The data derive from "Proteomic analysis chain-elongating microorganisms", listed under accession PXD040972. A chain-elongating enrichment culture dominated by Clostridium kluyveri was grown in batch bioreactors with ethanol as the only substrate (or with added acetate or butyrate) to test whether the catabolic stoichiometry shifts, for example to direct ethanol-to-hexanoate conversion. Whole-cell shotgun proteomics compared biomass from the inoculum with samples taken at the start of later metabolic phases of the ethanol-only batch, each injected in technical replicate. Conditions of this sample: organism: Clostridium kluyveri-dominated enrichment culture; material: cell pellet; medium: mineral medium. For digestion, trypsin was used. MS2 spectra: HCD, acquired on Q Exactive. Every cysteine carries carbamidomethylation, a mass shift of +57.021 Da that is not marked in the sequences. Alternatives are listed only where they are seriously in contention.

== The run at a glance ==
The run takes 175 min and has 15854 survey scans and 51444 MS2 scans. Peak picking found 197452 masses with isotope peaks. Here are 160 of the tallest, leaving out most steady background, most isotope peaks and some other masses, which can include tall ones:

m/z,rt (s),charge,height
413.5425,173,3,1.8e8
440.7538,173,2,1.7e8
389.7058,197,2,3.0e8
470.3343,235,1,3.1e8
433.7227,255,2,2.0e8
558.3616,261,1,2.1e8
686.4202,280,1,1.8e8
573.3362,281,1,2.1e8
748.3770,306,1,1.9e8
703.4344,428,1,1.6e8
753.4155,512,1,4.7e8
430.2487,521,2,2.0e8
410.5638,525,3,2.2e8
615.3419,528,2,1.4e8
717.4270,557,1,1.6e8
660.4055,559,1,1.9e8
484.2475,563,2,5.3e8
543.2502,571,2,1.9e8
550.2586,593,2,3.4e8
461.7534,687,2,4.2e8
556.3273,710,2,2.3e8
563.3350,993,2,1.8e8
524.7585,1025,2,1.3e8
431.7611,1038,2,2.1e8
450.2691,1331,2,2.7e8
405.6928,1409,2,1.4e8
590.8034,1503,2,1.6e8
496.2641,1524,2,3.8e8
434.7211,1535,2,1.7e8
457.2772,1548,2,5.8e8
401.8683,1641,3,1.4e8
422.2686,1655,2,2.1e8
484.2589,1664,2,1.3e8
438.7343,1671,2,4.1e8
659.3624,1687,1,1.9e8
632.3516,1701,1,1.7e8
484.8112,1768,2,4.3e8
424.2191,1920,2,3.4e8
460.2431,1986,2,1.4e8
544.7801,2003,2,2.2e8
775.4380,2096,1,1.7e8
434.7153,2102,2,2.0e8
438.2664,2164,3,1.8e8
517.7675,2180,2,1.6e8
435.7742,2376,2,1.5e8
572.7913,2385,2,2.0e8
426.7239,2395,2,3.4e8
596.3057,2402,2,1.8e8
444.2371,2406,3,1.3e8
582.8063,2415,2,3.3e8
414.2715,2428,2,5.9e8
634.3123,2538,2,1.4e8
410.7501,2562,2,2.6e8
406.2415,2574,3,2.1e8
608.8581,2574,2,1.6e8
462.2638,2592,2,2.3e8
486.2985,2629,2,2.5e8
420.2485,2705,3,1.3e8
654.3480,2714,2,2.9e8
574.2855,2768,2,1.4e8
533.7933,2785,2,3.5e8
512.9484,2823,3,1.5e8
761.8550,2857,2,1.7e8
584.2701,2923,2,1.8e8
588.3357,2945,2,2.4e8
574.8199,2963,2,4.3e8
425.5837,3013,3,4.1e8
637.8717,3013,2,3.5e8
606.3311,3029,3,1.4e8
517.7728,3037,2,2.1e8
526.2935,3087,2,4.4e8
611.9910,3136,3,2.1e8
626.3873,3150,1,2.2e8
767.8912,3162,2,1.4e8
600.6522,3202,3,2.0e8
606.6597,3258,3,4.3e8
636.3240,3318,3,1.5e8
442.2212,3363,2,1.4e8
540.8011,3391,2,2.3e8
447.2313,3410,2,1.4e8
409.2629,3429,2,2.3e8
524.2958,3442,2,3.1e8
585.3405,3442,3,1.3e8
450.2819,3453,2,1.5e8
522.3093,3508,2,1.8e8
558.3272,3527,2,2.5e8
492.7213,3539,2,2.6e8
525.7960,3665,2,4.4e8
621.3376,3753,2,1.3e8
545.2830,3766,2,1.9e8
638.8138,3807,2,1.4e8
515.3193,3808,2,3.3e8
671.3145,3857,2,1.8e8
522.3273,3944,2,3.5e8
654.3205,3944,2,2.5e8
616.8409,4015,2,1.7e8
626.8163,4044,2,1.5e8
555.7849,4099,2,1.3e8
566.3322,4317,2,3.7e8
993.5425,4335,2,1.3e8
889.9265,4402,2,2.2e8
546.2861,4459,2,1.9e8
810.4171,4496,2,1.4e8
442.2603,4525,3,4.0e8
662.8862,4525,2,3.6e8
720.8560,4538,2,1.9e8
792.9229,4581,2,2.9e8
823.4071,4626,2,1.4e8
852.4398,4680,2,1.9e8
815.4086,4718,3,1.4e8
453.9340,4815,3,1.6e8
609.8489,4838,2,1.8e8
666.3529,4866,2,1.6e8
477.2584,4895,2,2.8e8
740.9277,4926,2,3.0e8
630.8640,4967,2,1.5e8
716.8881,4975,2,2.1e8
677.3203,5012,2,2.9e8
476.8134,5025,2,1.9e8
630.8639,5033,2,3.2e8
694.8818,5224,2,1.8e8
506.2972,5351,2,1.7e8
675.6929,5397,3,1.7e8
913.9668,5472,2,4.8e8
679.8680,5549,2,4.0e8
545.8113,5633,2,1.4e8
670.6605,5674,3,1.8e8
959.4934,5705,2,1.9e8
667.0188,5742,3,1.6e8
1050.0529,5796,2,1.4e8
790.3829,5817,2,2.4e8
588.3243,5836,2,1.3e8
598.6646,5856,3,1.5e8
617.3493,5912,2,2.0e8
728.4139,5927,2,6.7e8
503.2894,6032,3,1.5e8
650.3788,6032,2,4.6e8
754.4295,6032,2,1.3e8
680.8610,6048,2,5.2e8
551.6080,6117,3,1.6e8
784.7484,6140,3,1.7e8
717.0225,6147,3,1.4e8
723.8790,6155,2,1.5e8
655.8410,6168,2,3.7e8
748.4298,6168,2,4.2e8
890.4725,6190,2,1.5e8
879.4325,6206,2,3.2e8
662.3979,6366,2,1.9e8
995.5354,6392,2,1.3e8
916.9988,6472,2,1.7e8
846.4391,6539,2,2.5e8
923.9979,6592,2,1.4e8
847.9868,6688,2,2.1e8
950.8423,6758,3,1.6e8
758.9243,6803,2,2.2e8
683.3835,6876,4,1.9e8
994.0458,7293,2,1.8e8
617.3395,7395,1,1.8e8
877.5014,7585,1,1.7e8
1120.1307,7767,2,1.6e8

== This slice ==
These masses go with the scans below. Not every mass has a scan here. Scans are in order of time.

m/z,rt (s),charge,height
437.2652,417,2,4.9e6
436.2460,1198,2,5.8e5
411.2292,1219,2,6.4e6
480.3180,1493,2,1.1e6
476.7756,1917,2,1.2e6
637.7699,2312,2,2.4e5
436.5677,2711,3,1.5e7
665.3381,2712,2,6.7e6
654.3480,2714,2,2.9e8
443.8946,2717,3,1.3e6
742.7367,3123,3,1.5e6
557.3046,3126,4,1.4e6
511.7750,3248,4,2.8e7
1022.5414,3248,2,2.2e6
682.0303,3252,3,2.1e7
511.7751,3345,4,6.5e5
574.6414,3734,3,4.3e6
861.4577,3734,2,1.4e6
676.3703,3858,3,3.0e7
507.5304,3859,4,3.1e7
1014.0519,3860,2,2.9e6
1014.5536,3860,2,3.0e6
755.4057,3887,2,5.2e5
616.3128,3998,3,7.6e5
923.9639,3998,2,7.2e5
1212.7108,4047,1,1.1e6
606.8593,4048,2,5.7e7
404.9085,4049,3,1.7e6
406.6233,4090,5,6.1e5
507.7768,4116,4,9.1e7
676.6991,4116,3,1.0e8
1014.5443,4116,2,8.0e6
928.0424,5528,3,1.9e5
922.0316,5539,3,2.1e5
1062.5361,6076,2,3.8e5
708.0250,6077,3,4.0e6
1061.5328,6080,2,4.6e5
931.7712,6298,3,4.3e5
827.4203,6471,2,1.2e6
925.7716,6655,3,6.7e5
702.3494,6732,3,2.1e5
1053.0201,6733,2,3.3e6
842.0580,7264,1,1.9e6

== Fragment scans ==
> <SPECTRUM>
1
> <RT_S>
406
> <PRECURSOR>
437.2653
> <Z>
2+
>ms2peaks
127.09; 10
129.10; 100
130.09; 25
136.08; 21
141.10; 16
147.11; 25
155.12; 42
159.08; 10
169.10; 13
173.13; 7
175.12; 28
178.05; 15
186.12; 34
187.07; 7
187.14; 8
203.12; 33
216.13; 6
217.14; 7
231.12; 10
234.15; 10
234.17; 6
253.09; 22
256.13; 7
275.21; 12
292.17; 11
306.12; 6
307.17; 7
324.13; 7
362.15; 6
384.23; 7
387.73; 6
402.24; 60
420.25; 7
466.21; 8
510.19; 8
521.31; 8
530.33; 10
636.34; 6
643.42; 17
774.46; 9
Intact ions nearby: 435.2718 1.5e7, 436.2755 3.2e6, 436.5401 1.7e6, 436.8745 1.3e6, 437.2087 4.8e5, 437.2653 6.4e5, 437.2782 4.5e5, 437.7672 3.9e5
Top hit: VMLKPASK
Posterior probability: 99%
Matched peaks:
129.10  y1-H2O
130.09  y1-NH3
147.11  y1
203.12  a2
216.13  y2-H2O
231.12  b2
234.15  y2
256.13  int. PAS
384.23  y4-H2O
387.73  y7++
402.24  y4
530.33  y5
643.42  y6
774.46  y7

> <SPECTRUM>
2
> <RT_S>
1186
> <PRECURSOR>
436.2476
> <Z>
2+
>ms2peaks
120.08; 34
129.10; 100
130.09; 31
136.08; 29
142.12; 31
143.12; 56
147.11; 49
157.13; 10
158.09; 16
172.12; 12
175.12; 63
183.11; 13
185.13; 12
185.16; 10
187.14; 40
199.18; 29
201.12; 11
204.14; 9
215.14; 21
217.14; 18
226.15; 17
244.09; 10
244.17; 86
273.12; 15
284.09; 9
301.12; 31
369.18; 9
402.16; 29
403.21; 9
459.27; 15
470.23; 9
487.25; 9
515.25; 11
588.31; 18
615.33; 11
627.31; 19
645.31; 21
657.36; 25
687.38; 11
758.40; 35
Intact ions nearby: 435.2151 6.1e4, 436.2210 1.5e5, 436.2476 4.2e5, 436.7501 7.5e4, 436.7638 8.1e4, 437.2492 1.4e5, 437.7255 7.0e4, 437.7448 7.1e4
Top hit: ITGNEIPK
Posterior probability: 98%
Matched peaks:
129.10  y1-H2O
130.09  y1-NH3
147.11  y1
187.14  a2
215.14  b2
226.15  y2-H2O
244.17  y2
273.12  int. TGN
301.12  int. GNE
369.18  b4-NH3
402.16  int. TGNE
515.25  b5
657.36  y6
758.40  y7

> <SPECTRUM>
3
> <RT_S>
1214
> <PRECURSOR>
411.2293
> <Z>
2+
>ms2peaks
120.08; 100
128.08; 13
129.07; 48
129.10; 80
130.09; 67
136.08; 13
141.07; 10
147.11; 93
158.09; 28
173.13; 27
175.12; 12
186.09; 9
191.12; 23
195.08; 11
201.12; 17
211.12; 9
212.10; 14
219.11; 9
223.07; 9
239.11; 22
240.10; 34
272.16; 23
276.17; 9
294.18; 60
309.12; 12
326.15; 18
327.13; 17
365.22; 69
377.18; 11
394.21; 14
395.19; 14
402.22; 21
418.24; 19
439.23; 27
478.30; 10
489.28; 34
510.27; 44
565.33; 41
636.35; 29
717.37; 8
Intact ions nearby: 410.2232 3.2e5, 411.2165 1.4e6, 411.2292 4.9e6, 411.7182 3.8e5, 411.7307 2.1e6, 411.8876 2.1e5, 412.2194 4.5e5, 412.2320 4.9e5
Top hit: QQSIAFK
Posterior probability: 99%
Matched peaks:
120.08  immonium F
129.10  y1-H2O
130.09  y1-NH3
147.11  y1
173.13  int. SI-CO
191.12  int. AF-CO
201.12  int. SI
219.11  int. AF
239.11  b2-H2O
240.10  b2-NH3
272.16  int. SIA
276.17  y2-H2O
294.18  y2
326.15  b3-H2O
327.13  b3-NH3
365.22  y3
402.22  precursor-H2O++
439.23  b4-H2O
478.30  y4
510.27  b5-H2O
565.33  y5

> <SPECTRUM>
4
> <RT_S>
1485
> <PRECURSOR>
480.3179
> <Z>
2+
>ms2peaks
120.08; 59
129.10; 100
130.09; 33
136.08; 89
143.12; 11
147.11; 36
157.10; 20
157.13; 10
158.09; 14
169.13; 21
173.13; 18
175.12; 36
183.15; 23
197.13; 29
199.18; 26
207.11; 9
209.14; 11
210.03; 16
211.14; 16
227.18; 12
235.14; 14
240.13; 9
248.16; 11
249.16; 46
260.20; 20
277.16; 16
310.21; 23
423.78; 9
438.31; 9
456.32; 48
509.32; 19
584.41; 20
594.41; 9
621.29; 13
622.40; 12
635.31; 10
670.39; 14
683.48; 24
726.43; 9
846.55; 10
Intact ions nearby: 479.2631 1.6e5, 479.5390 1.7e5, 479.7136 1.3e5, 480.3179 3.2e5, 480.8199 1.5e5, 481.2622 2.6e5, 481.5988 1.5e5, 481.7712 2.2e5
Top hit: IYVKPVLK
Posterior probability: 99%
Matched peaks:
129.10  y1-H2O
130.09  y1-NH3
136.08  immonium Y
147.11  y1
249.16  a2
260.20  y2
277.16  b2
310.21  int. PVL
423.78  y7++
438.31  y4-H2O
456.32  y4
584.41  y5
683.48  y6
846.55  y7

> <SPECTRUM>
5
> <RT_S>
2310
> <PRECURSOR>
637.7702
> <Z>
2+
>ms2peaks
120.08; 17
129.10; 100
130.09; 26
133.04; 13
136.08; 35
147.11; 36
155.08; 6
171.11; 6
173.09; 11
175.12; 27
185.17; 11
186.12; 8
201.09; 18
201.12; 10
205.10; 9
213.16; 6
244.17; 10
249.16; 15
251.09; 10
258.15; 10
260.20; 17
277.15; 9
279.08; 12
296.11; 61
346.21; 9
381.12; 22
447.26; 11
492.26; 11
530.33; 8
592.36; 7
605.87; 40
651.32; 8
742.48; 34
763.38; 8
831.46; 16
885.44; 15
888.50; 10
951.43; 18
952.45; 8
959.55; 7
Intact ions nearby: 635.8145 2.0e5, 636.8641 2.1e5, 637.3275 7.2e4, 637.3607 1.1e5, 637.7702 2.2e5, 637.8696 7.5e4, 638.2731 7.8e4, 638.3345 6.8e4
Top hit: CYGMNMATAQK
Posterior probability: 99%
Matched peaks:
129.10  y1-H2O
130.09  y1-NH3
133.04  a1
136.08  immonium Y
147.11  y1
258.15  y2-NH3
296.11  a2
346.21  y3
381.12  b3
447.26  y4
763.38  y7
951.43  y9

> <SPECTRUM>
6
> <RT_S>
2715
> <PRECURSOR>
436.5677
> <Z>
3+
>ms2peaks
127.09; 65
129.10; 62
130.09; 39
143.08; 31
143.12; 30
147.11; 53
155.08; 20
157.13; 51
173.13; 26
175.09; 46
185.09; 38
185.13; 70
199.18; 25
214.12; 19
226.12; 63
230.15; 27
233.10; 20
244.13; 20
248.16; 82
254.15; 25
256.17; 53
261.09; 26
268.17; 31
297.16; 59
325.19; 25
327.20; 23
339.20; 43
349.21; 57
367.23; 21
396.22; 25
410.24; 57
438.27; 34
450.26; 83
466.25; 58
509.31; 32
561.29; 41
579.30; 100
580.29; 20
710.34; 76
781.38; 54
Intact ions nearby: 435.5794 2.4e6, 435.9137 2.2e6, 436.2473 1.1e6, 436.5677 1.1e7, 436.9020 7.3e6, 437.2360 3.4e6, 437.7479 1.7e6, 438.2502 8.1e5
Top hit: LAAATVAMETTTK
Posterior probability: 99%
Matched peaks:
129.10  y1-H2O
130.09  y1-NH3
143.08  int. AA
147.11  y1
157.13  a2
185.13  b2
214.12  int. AAA
226.12  int. AAT-H2O
230.15  y2-H2O
233.10  int. ME-CO
244.13  int. AAT
248.16  y2
256.17  b3
261.09  int. ME
327.20  b4
349.21  y3
410.24  b5-H2O
450.26  y4
509.31  b6-H2O
561.29  y5-H2O
579.30  y5
710.34  y6
781.38  y7

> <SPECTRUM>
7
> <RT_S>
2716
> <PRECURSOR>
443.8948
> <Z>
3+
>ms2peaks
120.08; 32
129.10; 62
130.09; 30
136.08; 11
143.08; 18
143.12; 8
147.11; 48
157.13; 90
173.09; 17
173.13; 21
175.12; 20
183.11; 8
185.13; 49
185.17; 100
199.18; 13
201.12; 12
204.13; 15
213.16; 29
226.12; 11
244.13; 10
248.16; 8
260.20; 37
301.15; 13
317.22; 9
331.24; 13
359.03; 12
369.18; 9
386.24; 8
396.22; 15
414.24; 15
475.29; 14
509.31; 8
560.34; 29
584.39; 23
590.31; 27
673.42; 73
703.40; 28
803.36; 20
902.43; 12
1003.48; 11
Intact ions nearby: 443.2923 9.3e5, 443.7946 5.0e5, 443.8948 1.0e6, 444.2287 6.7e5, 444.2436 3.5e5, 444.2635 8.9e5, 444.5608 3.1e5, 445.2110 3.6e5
Against scan 6, the neutral mass is about 21.98 Da heavier. The peaks in common include scan 6's b2, y1 and y2. Moved by the same mass: that scan's y7 to 803.36.
Top hit: LAAATVAMETTTK plus a sodium ion in place of a proton (+21.982 Da), site not determined
Posterior probability: 90%
Matched peaks:
129.10  y1-H2O
130.09  y1-NH3
147.11  y1
157.13  a2
185.13  b2
226.12  int. AAT-H2O
244.13  int. AAT
248.16  y2
509.31  b6-H2O
803.36  y7
902.43  y8
1003.48  y9

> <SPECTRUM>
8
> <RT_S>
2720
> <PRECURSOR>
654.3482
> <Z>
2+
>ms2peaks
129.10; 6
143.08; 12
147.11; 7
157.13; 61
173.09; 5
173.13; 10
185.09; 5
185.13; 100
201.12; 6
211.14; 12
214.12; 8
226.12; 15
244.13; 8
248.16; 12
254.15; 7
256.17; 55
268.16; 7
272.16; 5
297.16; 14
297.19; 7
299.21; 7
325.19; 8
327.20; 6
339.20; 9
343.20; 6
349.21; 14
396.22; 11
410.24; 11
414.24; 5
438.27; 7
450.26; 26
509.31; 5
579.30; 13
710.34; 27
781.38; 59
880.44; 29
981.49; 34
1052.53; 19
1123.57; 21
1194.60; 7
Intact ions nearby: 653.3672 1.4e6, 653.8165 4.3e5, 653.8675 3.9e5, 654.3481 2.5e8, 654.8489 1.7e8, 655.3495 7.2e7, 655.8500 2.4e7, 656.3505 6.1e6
The same neutral mass as scan 6, at another charge and at about the same time. Recurring here: scan 6's b4, y1, y2, y3, y4, y5, y6 and y7.
Top hit: LAAATVAMETTTK
Posterior probability: 99%
Matched peaks:
129.10  y1-H2O
143.08  int. AA
147.11  y1
157.13  a2
173.09  int. AT
173.13  int. TV-CO
185.13  b2
201.12  int. TV
214.12  int. AAA
226.12  int. AAT-H2O
244.13  int. AAT
248.16  y2
254.15  int. ATV-H2O
256.17  b3
272.16  int. ATV
299.21  a4
327.20  b4
343.20  int. AATV
349.21  y3
410.24  b5-H2O
450.26  y4
509.31  b6-H2O
579.30  y5
710.34  y6
781.38  y7
880.44  y8
981.49  y9
1052.53  y10
1123.57  y11
1194.60  y12

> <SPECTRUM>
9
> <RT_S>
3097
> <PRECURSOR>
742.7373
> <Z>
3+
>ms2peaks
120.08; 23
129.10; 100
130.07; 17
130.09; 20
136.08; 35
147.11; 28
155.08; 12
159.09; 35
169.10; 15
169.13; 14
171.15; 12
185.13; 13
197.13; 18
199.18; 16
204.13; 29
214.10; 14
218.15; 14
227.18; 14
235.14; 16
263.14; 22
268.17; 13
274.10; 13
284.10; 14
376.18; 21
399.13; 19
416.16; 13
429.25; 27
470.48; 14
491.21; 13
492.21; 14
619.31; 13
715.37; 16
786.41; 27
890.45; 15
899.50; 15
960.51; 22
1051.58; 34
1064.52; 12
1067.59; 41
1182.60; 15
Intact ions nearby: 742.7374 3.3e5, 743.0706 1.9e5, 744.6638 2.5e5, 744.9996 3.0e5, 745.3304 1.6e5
Top hit: GDTITVKPVASPGIATVKDGN(deam)GK
Posterior probability: 90%
Matched peaks:
129.10  y1-H2O
130.09  y1-NH3
147.11  y1
204.13  y2
268.17  int. PVA
274.10  b3
376.18  y4
491.21  y5
619.31  y6
890.45  y9
1051.58  b11-H2O

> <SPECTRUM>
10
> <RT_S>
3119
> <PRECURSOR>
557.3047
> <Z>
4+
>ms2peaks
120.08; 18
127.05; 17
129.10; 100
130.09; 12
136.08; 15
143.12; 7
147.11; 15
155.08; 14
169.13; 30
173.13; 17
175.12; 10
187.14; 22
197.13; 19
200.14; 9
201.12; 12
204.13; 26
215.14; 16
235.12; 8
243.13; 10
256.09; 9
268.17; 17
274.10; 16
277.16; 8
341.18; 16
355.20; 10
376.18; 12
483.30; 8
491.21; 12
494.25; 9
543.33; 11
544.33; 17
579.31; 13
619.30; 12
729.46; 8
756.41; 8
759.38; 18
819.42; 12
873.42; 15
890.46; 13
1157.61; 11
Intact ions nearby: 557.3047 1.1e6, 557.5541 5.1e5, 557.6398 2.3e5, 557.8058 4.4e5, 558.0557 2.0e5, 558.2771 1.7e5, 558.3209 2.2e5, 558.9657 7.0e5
The same neutral mass as scan 9, at another charge and at about the same time. Recurring here: that scan's b3, y1, y2, y4, y5, y6 and y9.
Top hit: GDTITVKPVASPGIATVKDGN(deam)GK
Posterior probability: 90%
Matched peaks:
129.10  y1-H2O
130.09  y1-NH3
147.11  y1
204.13  y2
256.09  b3-H2O
268.17  int. PVA
274.10  b3
355.20  int. PVAS
376.18  y4
491.21  y5
579.31  y12++
619.30  y6
756.41  y16++
819.42  y8
890.46  y9
1157.61  y12

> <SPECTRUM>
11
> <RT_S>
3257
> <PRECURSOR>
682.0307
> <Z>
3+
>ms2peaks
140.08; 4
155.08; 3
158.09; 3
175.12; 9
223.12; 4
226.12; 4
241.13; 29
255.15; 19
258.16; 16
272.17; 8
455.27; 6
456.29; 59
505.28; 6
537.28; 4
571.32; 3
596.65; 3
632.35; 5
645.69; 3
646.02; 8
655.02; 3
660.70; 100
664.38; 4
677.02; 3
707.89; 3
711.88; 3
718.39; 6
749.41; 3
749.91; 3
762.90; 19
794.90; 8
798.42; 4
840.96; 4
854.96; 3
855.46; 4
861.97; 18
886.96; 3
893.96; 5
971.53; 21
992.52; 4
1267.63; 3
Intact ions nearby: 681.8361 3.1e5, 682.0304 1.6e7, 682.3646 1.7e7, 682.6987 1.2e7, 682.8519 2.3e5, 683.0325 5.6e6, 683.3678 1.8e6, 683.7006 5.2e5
Top hit: TRPQM(ox)STVRPGVFN(deam)ALPR
Posterior probability: 98%
Matched peaks:
155.08  int. PG
158.09  y1-NH3
175.12  y1
226.12  int. PQ
241.13  b2-NH3
255.15  y2-NH3
258.16  b2
272.17  y2
456.29  y4
537.28  b9++
571.32  y5
660.70  precursor-CH4SO+++
664.38  y12++
707.89  y13++
718.39  y6
794.90  b14++
861.97  y16-CH4SO++
886.96  b16++
893.96  y16++
971.53  y9

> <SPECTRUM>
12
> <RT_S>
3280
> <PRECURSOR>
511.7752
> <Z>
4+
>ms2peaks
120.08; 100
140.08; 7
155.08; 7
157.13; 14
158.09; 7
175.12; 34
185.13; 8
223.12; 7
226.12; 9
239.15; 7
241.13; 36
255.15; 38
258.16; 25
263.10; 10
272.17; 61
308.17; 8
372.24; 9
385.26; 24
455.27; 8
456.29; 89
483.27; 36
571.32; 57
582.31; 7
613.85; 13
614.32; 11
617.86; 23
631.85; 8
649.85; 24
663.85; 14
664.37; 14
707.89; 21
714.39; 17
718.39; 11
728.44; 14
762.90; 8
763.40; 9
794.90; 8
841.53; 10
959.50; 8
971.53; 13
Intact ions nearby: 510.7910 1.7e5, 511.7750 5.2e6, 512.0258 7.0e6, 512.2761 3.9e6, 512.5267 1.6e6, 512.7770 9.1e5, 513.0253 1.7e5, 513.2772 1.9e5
The same neutral mass as scan 11, at another charge and at about the same time. Recurring here: that scan's b14++, y1, y2, y4, y5, y6, y9 and y13++.
Top hit: TRPQM(ox)STVRPGVFN(deam)ALPR
Posterior probability: 99%
Matched peaks:
120.08  immonium F
155.08  int. PG
157.13  int. AL-CO
158.09  y1-NH3
175.12  y1
185.13  int. AL
226.12  int. PQ
241.13  b2-NH3
255.15  y2-NH3
258.16  b2
263.10  int. FN(deam)
272.17  y2
385.26  y3
455.27  a4
456.29  y4
483.27  b4
571.32  y5
613.85  y11++
614.32  b11++
663.85  b12++
707.89  y13++
718.39  y6
794.90  b14++
971.53  y9

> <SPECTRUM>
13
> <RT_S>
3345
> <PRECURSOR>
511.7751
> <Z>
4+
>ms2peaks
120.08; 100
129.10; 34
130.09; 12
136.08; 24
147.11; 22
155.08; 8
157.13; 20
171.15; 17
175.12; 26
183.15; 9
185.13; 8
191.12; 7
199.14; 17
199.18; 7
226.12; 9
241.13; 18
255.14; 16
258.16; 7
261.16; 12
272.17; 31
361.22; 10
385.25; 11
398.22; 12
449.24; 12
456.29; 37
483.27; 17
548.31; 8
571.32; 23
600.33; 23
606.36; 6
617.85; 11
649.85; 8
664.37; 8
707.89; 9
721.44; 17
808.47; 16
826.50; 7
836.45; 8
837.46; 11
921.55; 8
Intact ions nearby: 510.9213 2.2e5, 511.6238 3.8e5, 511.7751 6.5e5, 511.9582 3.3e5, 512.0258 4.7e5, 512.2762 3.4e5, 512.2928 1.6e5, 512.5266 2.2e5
Same precursor as scan 12. Shared peaks include that scan's b2, b4, y1, y2, y3, y4, y5 and y13++.
Top hit: TRPQM(ox)STVRPGVFN(deam)ALPR
Posterior probability: 98%
Matched peaks:
120.08  immonium F
155.08  int. PG
157.13  int. AL-CO
175.12  y1
185.13  int. AL
226.12  int. PQ
241.13  b2-NH3
255.14  y2-NH3
258.16  b2
272.17  y2
385.25  y3
456.29  y4
483.27  b4
571.32  y5
664.37  y12++
707.89  y13++

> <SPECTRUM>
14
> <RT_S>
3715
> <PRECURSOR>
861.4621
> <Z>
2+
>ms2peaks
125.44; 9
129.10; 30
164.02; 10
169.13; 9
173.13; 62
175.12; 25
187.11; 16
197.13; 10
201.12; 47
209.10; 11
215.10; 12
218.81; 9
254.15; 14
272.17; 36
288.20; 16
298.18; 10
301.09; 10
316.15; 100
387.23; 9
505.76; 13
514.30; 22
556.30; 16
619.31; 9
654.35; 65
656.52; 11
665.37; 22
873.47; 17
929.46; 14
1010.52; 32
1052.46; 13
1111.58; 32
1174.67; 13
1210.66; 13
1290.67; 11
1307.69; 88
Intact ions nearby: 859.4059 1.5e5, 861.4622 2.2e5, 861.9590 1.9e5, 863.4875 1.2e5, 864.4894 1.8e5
Top hit: TVDVPVTHEEVVIER
Posterior probability: 90%
Matched peaks:
169.13  int. VP-CO
173.13  a2
175.12  y1
187.11  int. VD-CO
197.13  int. VP
201.12  b2
215.10  int. VD
298.18  int. PVT
316.15  b3
505.76  y8++
556.30  y9++
654.35  y11++
873.47  y7
1010.52  y8
1111.58  y9
1210.66  y10
1290.67  y11-NH3
1307.69  y11

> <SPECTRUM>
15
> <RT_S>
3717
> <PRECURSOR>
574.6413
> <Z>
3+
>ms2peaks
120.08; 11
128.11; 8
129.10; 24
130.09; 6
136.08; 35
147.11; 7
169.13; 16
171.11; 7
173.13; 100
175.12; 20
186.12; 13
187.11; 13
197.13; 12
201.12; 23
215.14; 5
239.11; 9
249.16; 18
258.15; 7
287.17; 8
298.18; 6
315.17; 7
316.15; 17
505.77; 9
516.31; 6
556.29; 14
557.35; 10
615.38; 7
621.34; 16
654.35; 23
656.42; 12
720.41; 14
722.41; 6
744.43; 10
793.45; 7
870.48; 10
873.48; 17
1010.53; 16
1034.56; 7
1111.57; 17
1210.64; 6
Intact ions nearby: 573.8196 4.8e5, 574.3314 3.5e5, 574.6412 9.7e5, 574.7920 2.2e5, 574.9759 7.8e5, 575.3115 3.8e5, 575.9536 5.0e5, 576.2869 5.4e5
The same neutral mass as scan 14, in a different charge state and at about the same time. The peaks in common include scan 14's b3, y1, y8, y8++, y9, y9++, y10 and y11++.
Top hit: TVDVPVTHEEVVIER
Posterior probability: 99%
Matched peaks:
169.13  int. VP-CO
173.13  a2
175.12  y1
197.13  int. VP
201.12  b2
239.11  int. TH
298.18  int. PVT
316.15  b3
505.77  y8++
516.31  y4
556.29  y9++
615.38  y5
654.35  y11++
744.43  y6
1010.53  y8
1111.57  y9
1210.64  y10

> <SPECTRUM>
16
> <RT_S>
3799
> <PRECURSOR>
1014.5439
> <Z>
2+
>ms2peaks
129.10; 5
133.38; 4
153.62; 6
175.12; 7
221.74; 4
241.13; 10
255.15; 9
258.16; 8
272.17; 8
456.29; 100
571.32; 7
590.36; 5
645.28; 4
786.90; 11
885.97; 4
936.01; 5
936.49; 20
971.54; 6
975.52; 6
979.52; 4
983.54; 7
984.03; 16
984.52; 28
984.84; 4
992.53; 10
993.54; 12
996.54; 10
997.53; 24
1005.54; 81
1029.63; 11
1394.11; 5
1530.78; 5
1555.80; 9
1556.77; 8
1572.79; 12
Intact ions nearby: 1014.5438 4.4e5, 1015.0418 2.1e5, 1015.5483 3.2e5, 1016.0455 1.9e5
Relative to scan 11, this peptide measures about 16.00 Da lighter. The peaks in common include that scan's b2, y1, y2, y4, y5 and y9. Moved by the same mass, divided by the ion's charge: scan 11's b14++ to 786.90, y16++ to 885.97.
Top hit: TRPQMSTVRPGVFN(deam)ALPR
Posterior probability: 90%
Matched peaks:
175.12  y1
241.13  b2-NH3
255.15  y2-NH3
258.16  b2
272.17  y2
456.29  y4
571.32  y5
786.90  b14++
885.97  y16++
971.54  y9
1005.54  precursor-H2O++
1572.79  b14

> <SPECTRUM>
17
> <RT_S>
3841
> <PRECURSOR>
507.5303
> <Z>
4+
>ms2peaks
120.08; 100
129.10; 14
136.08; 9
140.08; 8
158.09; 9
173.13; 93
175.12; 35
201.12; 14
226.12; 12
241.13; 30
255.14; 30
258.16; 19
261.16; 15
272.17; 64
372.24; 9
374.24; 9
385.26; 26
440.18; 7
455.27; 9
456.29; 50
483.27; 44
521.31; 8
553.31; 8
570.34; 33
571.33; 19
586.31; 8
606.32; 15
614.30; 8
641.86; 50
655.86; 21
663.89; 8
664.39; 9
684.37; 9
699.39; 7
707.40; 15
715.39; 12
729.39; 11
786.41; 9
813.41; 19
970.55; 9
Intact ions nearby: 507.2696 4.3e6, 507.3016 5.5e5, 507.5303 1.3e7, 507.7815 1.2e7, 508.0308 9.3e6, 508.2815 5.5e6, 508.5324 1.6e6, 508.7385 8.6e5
Relative to scan 16, the neutral mass is about 0.98 Da lighter. The peaks in common include scan 16's b2, y1, y2 and y4. Moved by the same mass, divided by the ion's charge: that scan's b14++ to 786.41, y5 to 570.34, y9 to 970.55.
Top hit: TRPQMSTVRPGVFNALPR
Posterior probability: 99%
Matched peaks:
120.08  immonium F
158.09  y1-NH3
173.13  int. TV-CO
175.12  y1
201.12  int. TV
226.12  int. PQ
241.13  b2-NH3
255.14  y2-NH3
258.16  b2
272.17  y2
385.26  y3
455.27  a4
456.29  y4
483.27  b4
553.31  y5-NH3
570.34  y5
606.32  b11++
655.86  b12++
663.89  y12++
664.39  y12++ iso1
707.40  y13++
729.39  b13++
786.41  b14++
813.41  b15-NH3++
970.55  y9

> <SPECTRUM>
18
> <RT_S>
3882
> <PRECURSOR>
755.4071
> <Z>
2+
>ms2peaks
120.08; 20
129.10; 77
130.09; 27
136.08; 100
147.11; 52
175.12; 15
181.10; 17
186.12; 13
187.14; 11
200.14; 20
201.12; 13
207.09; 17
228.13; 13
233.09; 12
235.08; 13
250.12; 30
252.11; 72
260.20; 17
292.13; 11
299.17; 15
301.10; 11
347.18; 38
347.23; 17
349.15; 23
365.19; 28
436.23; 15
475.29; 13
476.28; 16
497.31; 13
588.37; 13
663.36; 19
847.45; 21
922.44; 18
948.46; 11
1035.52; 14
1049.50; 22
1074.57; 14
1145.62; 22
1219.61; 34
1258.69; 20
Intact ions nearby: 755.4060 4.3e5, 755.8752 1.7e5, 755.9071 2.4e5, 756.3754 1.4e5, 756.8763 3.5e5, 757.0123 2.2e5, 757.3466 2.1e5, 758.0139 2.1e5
Top hit: HNLANISGDIQSIK
Posterior probability: 99%
Matched peaks:
129.10  y1-H2O
130.09  y1-NH3
147.11  y1
200.14  int. NL-CO
201.12  int. IS
228.13  int. NL
235.08  b2-NH3
252.11  b2
260.20  y2
299.17  int. NLA
347.18  b3-H2O
347.23  y3
365.19  b3
436.23  b4
475.29  y4
588.37  y5
663.36  b6
847.45  y8
922.44  b9
1035.52  b10
1074.57  y10
1145.62  y11
1258.69  y12

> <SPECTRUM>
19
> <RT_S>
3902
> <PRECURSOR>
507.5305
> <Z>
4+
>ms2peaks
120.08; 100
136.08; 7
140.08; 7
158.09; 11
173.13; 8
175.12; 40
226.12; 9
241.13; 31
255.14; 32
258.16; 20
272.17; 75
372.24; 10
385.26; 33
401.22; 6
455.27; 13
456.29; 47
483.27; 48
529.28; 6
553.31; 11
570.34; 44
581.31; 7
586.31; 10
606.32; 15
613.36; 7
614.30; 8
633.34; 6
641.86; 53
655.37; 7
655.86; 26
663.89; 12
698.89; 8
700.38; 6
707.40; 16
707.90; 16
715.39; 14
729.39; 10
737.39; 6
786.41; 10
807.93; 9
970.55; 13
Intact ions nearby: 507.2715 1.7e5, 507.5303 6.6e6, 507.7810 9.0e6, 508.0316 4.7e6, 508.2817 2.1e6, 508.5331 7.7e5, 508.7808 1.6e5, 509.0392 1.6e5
Same precursor as scan 17. The peaks in common include scan 17's y1, y2, y3, y4, y5, y9, y12++ and y13++.
Top hit: TRPQMSTVRPGVFNALPR
Posterior probability: 99%
Matched peaks:
120.08  immonium F
158.09  y1-NH3
175.12  y1
226.12  int. PQ
241.13  b2-NH3
255.14  y2-NH3
258.16  b2
272.17  y2
385.26  y3
401.22  int. PGVF
455.27  a4
456.29  y4
483.27  b4
529.28  b9++
553.31  y5-NH3
570.34  y5
586.31  a5
606.32  b11++
613.36  y11++
614.30  b5
655.37  y12-NH3++
655.86  b12++
663.89  y12++
698.89  y13-NH3++
700.38  y6-NH3
707.40  y13++
707.90  y13++ iso1
729.39  b13++
786.41  b14++
970.55  y9

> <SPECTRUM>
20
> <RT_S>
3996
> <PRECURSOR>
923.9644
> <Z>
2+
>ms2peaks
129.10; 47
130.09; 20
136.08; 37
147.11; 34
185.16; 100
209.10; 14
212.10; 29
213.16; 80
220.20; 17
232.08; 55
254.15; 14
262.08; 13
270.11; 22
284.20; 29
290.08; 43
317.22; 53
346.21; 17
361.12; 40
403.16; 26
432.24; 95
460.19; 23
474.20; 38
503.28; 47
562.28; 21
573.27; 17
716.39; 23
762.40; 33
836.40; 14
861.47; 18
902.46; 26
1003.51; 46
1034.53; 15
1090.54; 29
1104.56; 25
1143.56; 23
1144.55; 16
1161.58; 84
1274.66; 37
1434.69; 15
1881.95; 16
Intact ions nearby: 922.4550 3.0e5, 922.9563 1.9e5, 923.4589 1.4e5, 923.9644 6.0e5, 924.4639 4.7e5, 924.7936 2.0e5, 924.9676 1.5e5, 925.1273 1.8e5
Top hit: VIACELGTTGENVAN(deam)GIK
Posterior probability: 98%
Matched peaks:
129.10  y1-H2O
130.09  y1-NH3
147.11  y1
185.16  a2
213.16  b2
232.08  int. AC
262.08  int. CE-CO
284.20  b3
290.08  int. CE
317.22  y3
361.12  int. ACE
403.16  int. CEL
432.24  y4
460.19  int. CELG
474.20  int. IACE
503.28  y5
573.27  b5
716.39  y7
902.46  y9
1003.51  y10
1104.56  y11
1143.56  y12-H2O
1144.55  y12-NH3
1161.58  y12
1274.66  y13

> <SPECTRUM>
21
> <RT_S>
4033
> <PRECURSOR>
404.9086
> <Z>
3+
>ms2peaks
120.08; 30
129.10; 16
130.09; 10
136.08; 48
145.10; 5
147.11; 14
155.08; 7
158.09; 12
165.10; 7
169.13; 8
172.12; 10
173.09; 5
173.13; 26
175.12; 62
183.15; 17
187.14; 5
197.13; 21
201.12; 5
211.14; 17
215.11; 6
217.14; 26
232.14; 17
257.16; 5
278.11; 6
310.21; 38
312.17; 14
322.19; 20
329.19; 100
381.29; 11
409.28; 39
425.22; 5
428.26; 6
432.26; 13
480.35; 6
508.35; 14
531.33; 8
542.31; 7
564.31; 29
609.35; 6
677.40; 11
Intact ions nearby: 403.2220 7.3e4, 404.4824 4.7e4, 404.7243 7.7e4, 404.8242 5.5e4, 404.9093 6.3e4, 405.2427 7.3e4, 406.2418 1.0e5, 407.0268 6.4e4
Top hit: VPIVVYNVPGR
Posterior probability: 99%
Matched peaks:
136.08  immonium Y
155.08  int. PG
158.09  y1-NH3
165.10  y3++
169.13  a2
175.12  y1
183.15  int. PI-CO
197.13  b2
211.14  int. PI
215.11  y2-NH3
232.14  y2
278.11  int. YN
310.21  b3
312.17  y3-NH3
329.19  y3
381.29  a4
409.28  b4
428.26  y4
480.35  a5
508.35  b5
542.31  y5

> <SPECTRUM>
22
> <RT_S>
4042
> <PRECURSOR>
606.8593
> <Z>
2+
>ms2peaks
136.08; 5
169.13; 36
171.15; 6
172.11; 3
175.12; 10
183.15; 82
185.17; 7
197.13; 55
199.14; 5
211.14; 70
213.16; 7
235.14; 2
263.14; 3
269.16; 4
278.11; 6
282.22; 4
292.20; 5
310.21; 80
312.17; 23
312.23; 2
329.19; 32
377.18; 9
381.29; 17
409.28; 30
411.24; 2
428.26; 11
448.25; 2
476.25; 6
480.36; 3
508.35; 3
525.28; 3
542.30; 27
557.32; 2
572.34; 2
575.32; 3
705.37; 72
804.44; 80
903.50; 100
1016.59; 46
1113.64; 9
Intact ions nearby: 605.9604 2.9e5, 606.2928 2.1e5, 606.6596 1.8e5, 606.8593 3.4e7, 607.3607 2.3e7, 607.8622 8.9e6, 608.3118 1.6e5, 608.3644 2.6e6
The same neutral mass as scan 21, in a different charge state and at about the same time. Shared peaks include scan 21's b2, b3, b4, b5, y1, y3, y4 and y5.
Top hit: VPIVVYNVPGR
Posterior probability: 99%
Matched peaks:
136.08  immonium Y
169.13  a2
171.15  int. VV-CO
175.12  y1
183.15  int. PI-CO
185.17  int. IV-CO
197.13  b2
199.14  int. VV
211.14  int. PI
213.16  int. IV
263.14  y5-NH3++
278.11  int. YN
282.22  a3
292.20  b3-H2O
310.21  b3
312.17  y3-NH3
312.23  int. IVV
329.19  y3
377.18  int. VYN
381.29  a4
409.28  b4
411.24  y4-NH3
428.26  y4
476.25  int. VVYN
480.36  a5
508.35  b5
525.28  y5-NH3
542.30  y5
557.32  y10++
572.34  int. PIVVY
705.37  y6
804.44  y7
903.50  y8
1016.59  y9
1113.64  y10

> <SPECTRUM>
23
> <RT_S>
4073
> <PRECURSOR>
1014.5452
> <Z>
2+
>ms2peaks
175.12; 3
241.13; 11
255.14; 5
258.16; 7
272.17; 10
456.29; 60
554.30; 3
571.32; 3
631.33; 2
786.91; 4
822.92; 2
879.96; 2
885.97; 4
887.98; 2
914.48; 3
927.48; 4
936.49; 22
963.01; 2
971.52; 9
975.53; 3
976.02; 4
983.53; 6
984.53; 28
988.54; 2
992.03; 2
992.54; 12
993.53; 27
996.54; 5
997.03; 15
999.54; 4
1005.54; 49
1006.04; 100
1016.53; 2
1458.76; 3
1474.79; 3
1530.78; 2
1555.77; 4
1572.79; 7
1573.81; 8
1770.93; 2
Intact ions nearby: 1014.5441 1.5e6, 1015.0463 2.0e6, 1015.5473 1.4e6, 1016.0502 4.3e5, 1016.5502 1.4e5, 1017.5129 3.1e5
The same precursor as scan 16, but 5 min later. The peaks in common include that scan's b14, b14++, y1, y2, y4, y5, y9 and y16++.
Top hit: TRPQMSTVRPGVFN(deam)ALPR
Posterior probability: 90%
Matched peaks:
175.12  y1
241.13  b2-NH3
255.14  y2-NH3
258.16  b2
272.17  y2
456.29  y4
554.30  y5-NH3
571.32  y5
786.91  b14++
885.97  y16++
927.48  b17++
971.52  y9
1005.54  precursor-H2O++
1006.04  precursor-NH3++
1555.77  b14-NH3
1572.79  b14
1573.81  b14 iso1
1770.93  y16

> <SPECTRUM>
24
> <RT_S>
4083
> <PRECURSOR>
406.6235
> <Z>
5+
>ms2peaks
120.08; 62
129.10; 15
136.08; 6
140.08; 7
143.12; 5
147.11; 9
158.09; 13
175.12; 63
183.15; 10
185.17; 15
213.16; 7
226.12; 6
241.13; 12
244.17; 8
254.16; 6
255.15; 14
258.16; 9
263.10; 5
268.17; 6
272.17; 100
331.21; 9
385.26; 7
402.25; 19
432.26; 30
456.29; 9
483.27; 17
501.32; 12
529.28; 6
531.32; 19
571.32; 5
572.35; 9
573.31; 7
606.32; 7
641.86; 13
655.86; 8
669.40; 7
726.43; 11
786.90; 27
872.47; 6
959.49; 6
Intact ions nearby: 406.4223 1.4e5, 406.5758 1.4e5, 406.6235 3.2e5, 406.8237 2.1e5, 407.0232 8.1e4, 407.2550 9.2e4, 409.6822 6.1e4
Top hit: TRPQMSTVRPGVFN(deam)ALPR as its M+1 isotope
Posterior probability: 90%
Matched peaks:
120.08  immonium F
158.09  y1-NH3
175.12  y1
226.12  int. PQ
241.13  b2-NH3
254.16  y2-H2O
255.15  y2-NH3
258.16  b2
263.10  int. FN(deam)
272.17  y2
385.26  y3
456.29  y4
483.27  b4
529.28  b9++
571.32  y5
606.32  b11++
655.86  b12++
786.90  b14++

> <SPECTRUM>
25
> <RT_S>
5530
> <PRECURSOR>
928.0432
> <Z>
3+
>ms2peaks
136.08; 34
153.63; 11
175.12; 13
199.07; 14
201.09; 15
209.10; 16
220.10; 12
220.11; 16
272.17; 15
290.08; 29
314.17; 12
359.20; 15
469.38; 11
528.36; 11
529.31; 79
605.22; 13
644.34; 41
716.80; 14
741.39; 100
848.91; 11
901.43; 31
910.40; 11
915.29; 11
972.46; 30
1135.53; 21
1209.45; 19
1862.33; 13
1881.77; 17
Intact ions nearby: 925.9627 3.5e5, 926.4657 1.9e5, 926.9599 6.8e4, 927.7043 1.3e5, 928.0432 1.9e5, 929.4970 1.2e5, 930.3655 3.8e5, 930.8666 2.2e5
Top hit: EAIMCCQCGVCEM(ox)YACPN(deam)GLSPR as its M+2 isotope
Posterior probability: 90%
Matched peaks:
136.08  immonium Y
175.12  y1
201.09  b2
272.17  y2
290.08  int. CE
314.17  b3
359.20  y3
529.31  y5
644.34  y6
741.39  y7
901.43  y8
972.46  y9
1135.53  y10
1209.45  b10

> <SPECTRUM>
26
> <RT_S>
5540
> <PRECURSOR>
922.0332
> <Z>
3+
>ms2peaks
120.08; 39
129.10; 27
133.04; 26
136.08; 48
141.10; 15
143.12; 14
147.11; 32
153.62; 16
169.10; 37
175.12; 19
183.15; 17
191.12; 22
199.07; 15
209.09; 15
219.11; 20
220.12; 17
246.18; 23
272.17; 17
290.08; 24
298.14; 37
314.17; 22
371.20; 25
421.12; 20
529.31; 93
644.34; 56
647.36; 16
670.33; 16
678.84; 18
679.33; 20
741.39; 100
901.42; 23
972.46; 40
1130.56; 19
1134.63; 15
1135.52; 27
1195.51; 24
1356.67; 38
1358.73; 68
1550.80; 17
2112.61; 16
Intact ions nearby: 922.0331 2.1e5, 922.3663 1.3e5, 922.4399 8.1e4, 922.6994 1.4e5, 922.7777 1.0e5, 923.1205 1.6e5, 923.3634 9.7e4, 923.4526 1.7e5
Top hit: EAIMCCQCGVCEMYACPN(deam)GLSPR
Posterior probability: 90%
Matched peaks:
133.04  immonium C(cam)
136.08  immonium Y
175.12  y1
272.17  y2
290.08  int. CE
314.17  b3
371.20  y7++
421.12  int. CEM
529.31  y5
644.34  y6
741.39  y7
901.42  y8
972.46  y9
1135.52  y10

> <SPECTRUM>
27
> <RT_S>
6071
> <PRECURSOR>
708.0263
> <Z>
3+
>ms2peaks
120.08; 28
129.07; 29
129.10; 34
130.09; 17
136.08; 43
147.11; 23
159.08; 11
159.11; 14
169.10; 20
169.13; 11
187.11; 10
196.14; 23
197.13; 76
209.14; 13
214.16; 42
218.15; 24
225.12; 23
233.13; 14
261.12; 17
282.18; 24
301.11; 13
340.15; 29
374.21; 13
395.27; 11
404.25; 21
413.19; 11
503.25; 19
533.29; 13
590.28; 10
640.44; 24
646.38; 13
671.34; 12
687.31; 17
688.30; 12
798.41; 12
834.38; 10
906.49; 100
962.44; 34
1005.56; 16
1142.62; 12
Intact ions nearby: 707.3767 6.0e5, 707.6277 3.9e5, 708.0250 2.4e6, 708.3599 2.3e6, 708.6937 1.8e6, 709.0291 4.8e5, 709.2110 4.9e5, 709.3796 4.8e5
Top hit: QIDANYFQHVPYLESVAK
Posterior probability: 99%
Matched peaks:
120.08  immonium F
129.10  y1-H2O
130.09  y1-NH3
136.08  immonium Y
147.11  y1
159.11  y3++
169.10  int. SV-H2O
169.13  int. VP-CO
187.11  int. SV
197.13  int. VP
214.16  a2
218.15  y2
225.12  b2-NH3
233.13  int. PY-CO
261.12  int. PY
301.11  int. DAN
340.15  b3-NH3
374.21  int. PYL
404.25  y4
413.19  int. FQH
503.25  int. PYLE
533.29  y5
590.28  int. PYLES
646.38  y6
687.31  b6-H2O
688.30  b6-NH3
834.38  b7-H2O
906.49  y8
962.44  b8-H2O
1005.56  y9
1142.62  y10

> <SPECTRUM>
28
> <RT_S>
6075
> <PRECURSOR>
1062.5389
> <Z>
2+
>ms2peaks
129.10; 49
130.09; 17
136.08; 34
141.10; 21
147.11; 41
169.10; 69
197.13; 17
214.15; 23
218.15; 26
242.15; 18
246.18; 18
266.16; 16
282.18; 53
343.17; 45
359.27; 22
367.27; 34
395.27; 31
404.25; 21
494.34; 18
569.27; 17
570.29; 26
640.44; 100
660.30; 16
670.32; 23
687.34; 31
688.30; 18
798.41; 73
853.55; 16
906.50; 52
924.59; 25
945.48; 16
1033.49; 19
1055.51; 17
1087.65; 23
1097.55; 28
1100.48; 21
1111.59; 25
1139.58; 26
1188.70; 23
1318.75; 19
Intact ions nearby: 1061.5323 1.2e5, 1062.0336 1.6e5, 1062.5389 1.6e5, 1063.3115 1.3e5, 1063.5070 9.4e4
Top hit: QIDANYFQHVPYLESVAK as its M+2 isotope
Posterior probability: 80%
Matched peaks:
129.10  y1-H2O
130.09  y1-NH3
136.08  immonium Y
147.11  y1
214.15  a2
218.15  y2
242.15  b2
404.25  y4
688.30  b6-NH3
906.50  y8
1100.48  b9-NH3

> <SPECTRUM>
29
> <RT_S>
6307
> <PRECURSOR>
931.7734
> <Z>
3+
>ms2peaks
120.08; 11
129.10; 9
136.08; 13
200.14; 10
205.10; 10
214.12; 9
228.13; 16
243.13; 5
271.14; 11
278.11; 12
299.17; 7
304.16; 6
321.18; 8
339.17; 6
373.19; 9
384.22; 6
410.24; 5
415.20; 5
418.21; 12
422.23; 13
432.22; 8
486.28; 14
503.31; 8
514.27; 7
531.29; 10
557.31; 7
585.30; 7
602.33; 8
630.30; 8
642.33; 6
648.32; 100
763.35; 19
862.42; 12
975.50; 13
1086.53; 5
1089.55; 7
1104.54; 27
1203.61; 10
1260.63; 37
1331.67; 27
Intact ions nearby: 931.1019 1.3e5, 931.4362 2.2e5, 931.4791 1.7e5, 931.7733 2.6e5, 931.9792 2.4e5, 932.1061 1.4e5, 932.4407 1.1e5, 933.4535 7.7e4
Top hit: no peptide assigned

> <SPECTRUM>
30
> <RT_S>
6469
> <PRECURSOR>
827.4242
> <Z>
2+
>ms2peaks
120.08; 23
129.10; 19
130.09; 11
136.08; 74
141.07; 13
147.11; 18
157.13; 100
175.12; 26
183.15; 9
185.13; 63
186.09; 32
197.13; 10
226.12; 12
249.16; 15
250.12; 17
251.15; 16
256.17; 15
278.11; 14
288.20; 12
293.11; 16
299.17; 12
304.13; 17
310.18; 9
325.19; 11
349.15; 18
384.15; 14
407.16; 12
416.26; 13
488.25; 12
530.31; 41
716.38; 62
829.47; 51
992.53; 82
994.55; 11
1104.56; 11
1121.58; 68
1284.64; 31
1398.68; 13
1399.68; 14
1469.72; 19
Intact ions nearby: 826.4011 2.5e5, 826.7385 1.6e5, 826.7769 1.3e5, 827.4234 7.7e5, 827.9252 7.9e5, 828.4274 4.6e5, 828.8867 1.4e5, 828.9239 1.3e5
Top hit: AIANYEYLWNQIR
Posterior probability: 99%
Matched peaks:
136.08  immonium Y
157.13  a2
175.12  y1
185.13  b2
186.09  int. AN
250.12  int. NY-CO
256.17  b3
278.11  int. NY
288.20  y2
293.11  int. YE
299.17  int. IAN
349.15  int. ANY
407.16  int. NYE
416.26  y3
488.25  y7-NH3++
530.31  y4
716.38  y5
829.47  y6
992.53  y7
1104.56  y8-NH3
1121.58  y8
1284.64  y9
1398.68  y10
1399.68  y10 iso1
1469.72  y11

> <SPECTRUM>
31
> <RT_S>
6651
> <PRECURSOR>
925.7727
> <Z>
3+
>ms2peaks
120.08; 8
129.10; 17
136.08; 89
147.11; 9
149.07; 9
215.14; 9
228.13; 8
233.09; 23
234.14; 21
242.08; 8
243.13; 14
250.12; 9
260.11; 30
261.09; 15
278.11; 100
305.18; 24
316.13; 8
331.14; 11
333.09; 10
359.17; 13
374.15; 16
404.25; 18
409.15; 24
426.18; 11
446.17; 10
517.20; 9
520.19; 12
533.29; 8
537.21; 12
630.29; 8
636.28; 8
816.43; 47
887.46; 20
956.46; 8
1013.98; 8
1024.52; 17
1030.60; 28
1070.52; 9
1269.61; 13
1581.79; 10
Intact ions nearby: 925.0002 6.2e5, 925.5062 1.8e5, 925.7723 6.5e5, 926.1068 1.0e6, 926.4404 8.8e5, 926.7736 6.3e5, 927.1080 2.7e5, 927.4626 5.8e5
Top hit: YNMQVIDCGIALQNMHAPWEVASK
Posterior probability: 99%
Matched peaks:
129.10  y1-H2O
136.08  immonium Y
147.11  y1
228.13  int. QV
234.14  y2
250.12  a2
260.11  b2-H2O
261.09  b2-NH3
278.11  b2
305.18  y3
316.13  int. WE
331.14  int. CGI
333.09  int. DCG
359.17  int. MQV
374.15  int. NMQ
404.25  y4
409.15  b3
446.17  int. IDCG
520.19  b4-NH3
533.29  y5
537.21  b4
636.28  b5
816.43  y7
887.46  y8
956.46  y17++
1013.98  y18++
1024.52  y9
1070.52  y19++
1269.61  y11
1581.79  y14

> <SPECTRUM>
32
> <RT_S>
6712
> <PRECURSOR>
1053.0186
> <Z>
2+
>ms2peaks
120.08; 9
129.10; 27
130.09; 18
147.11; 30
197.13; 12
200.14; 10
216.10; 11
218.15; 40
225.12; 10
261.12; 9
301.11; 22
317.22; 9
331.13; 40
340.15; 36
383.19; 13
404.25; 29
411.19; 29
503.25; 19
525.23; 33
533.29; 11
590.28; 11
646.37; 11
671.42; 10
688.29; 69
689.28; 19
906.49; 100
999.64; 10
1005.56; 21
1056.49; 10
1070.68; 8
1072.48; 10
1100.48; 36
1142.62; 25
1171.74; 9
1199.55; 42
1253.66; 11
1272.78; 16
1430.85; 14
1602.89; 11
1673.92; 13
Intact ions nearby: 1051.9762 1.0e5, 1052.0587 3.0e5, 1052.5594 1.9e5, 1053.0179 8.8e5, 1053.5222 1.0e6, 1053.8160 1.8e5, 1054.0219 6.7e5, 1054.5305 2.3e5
Compared with scan 27, this peptide measures about 17.03 Da lighter. Recurring here: scan 27's y1, y2, y4, y5, y6, y8, y9 and y10.
Top hit: (pyro)-QIDANYFQHVPYLESVAK
Posterior probability: 99%
Matched peaks:
120.08  immonium F
129.10  y1-H2O
130.09  y1-NH3
147.11  y1
197.13  a2
200.14  y2-H2O
218.15  y2
225.12  b2
261.12  int. PY
301.11  int. DAN
317.22  y3
340.15  b3
383.19  a4
404.25  y4
411.19  b4
503.25  int. PYLE
525.23  b5
533.29  y5
590.28  int. PYLES
646.37  y6
688.29  b6
906.49  y8
1005.56  y9
1072.48  a9
1100.48  b9
1142.62  y10
1199.55  b10
1253.66  y11-NH3

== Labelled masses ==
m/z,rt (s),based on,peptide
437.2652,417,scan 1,VMLKPASK
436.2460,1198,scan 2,ITGNEIPK
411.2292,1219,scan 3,QQSIAFK
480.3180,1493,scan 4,IYVKPVLK
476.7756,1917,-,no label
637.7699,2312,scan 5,CYGMNMATAQK
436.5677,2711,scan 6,LAAATVAMETTTK
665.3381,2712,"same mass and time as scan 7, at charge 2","LAAATVAMETTTK plus a sodium ion in place of a proton (+21.982 Da), site not determined"
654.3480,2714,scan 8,LAAATVAMETTTK
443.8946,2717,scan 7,LAAATVAMETTTK with a sodium ion in place of a proton (+21.982 Da) (unlocalised)
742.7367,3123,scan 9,GDTITVKPVASPGIATVKDGN(deam)GK
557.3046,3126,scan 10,GDTITVKPVASPGIATVKDGN(deam)GK
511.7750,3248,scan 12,TRPQM(ox)STVRPGVFN(deam)ALPR
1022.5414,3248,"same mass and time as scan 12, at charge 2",TRPQM(ox)STVRPGVFN(deam)ALPR
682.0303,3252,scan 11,TRPQM(ox)STVRPGVFN(deam)ALPR
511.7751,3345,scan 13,TRPQM(ox)STVRPGVFN(deam)ALPR
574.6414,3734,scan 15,TVDVPVTHEEVVIER
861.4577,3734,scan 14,TVDVPVTHEEVVIER
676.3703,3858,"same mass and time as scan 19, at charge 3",TRPQMSTVRPGVFNALPR
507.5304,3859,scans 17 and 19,TRPQMSTVRPGVFNALPR
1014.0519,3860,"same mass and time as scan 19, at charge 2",TRPQMSTVRPGVFNALPR
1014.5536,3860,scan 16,TRPQMSTVRPGVFN(deam)ALPR
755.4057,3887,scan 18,HNLANISGDIQSIK
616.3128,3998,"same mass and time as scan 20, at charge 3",VIACELGTTGENVAN(deam)GIK
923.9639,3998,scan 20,VIACELGTTGENVAN(deam)GIK
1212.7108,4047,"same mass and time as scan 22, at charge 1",VPIVVYNVPGR
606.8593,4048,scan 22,VPIVVYNVPGR
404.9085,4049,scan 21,VPIVVYNVPGR
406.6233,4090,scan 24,TRPQMSTVRPGVFN(deam)ALPR as its M+1 isotope
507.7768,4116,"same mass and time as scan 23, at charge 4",TRPQMSTVRPGVFN(deam)ALPR
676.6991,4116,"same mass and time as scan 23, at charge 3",TRPQMSTVRPGVFN(deam)ALPR
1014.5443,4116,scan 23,TRPQMSTVRPGVFN(deam)ALPR
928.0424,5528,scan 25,EAIMCCQCGVCEM(ox)YACPN(deam)GLSPR as its M+2 isotope
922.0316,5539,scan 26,EAIMCCQCGVCEMYACPN(deam)GLSPR
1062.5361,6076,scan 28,QIDANYFQHVPYLESVAK as its M+2 isotope (uncertain)
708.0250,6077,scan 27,QIDANYFQHVPYLESVAK
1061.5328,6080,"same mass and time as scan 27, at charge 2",QIDANYFQHVPYLESVAK
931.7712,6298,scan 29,no label
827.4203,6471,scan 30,AIANYEYLWNQIR
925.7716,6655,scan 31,YNMQVIDCGIALQNMHAPWEVASK
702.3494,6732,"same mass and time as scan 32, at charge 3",(pyro)-QIDANYFQHVPYLESVAK
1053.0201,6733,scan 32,(pyro)-QIDANYFQHVPYLESVAK
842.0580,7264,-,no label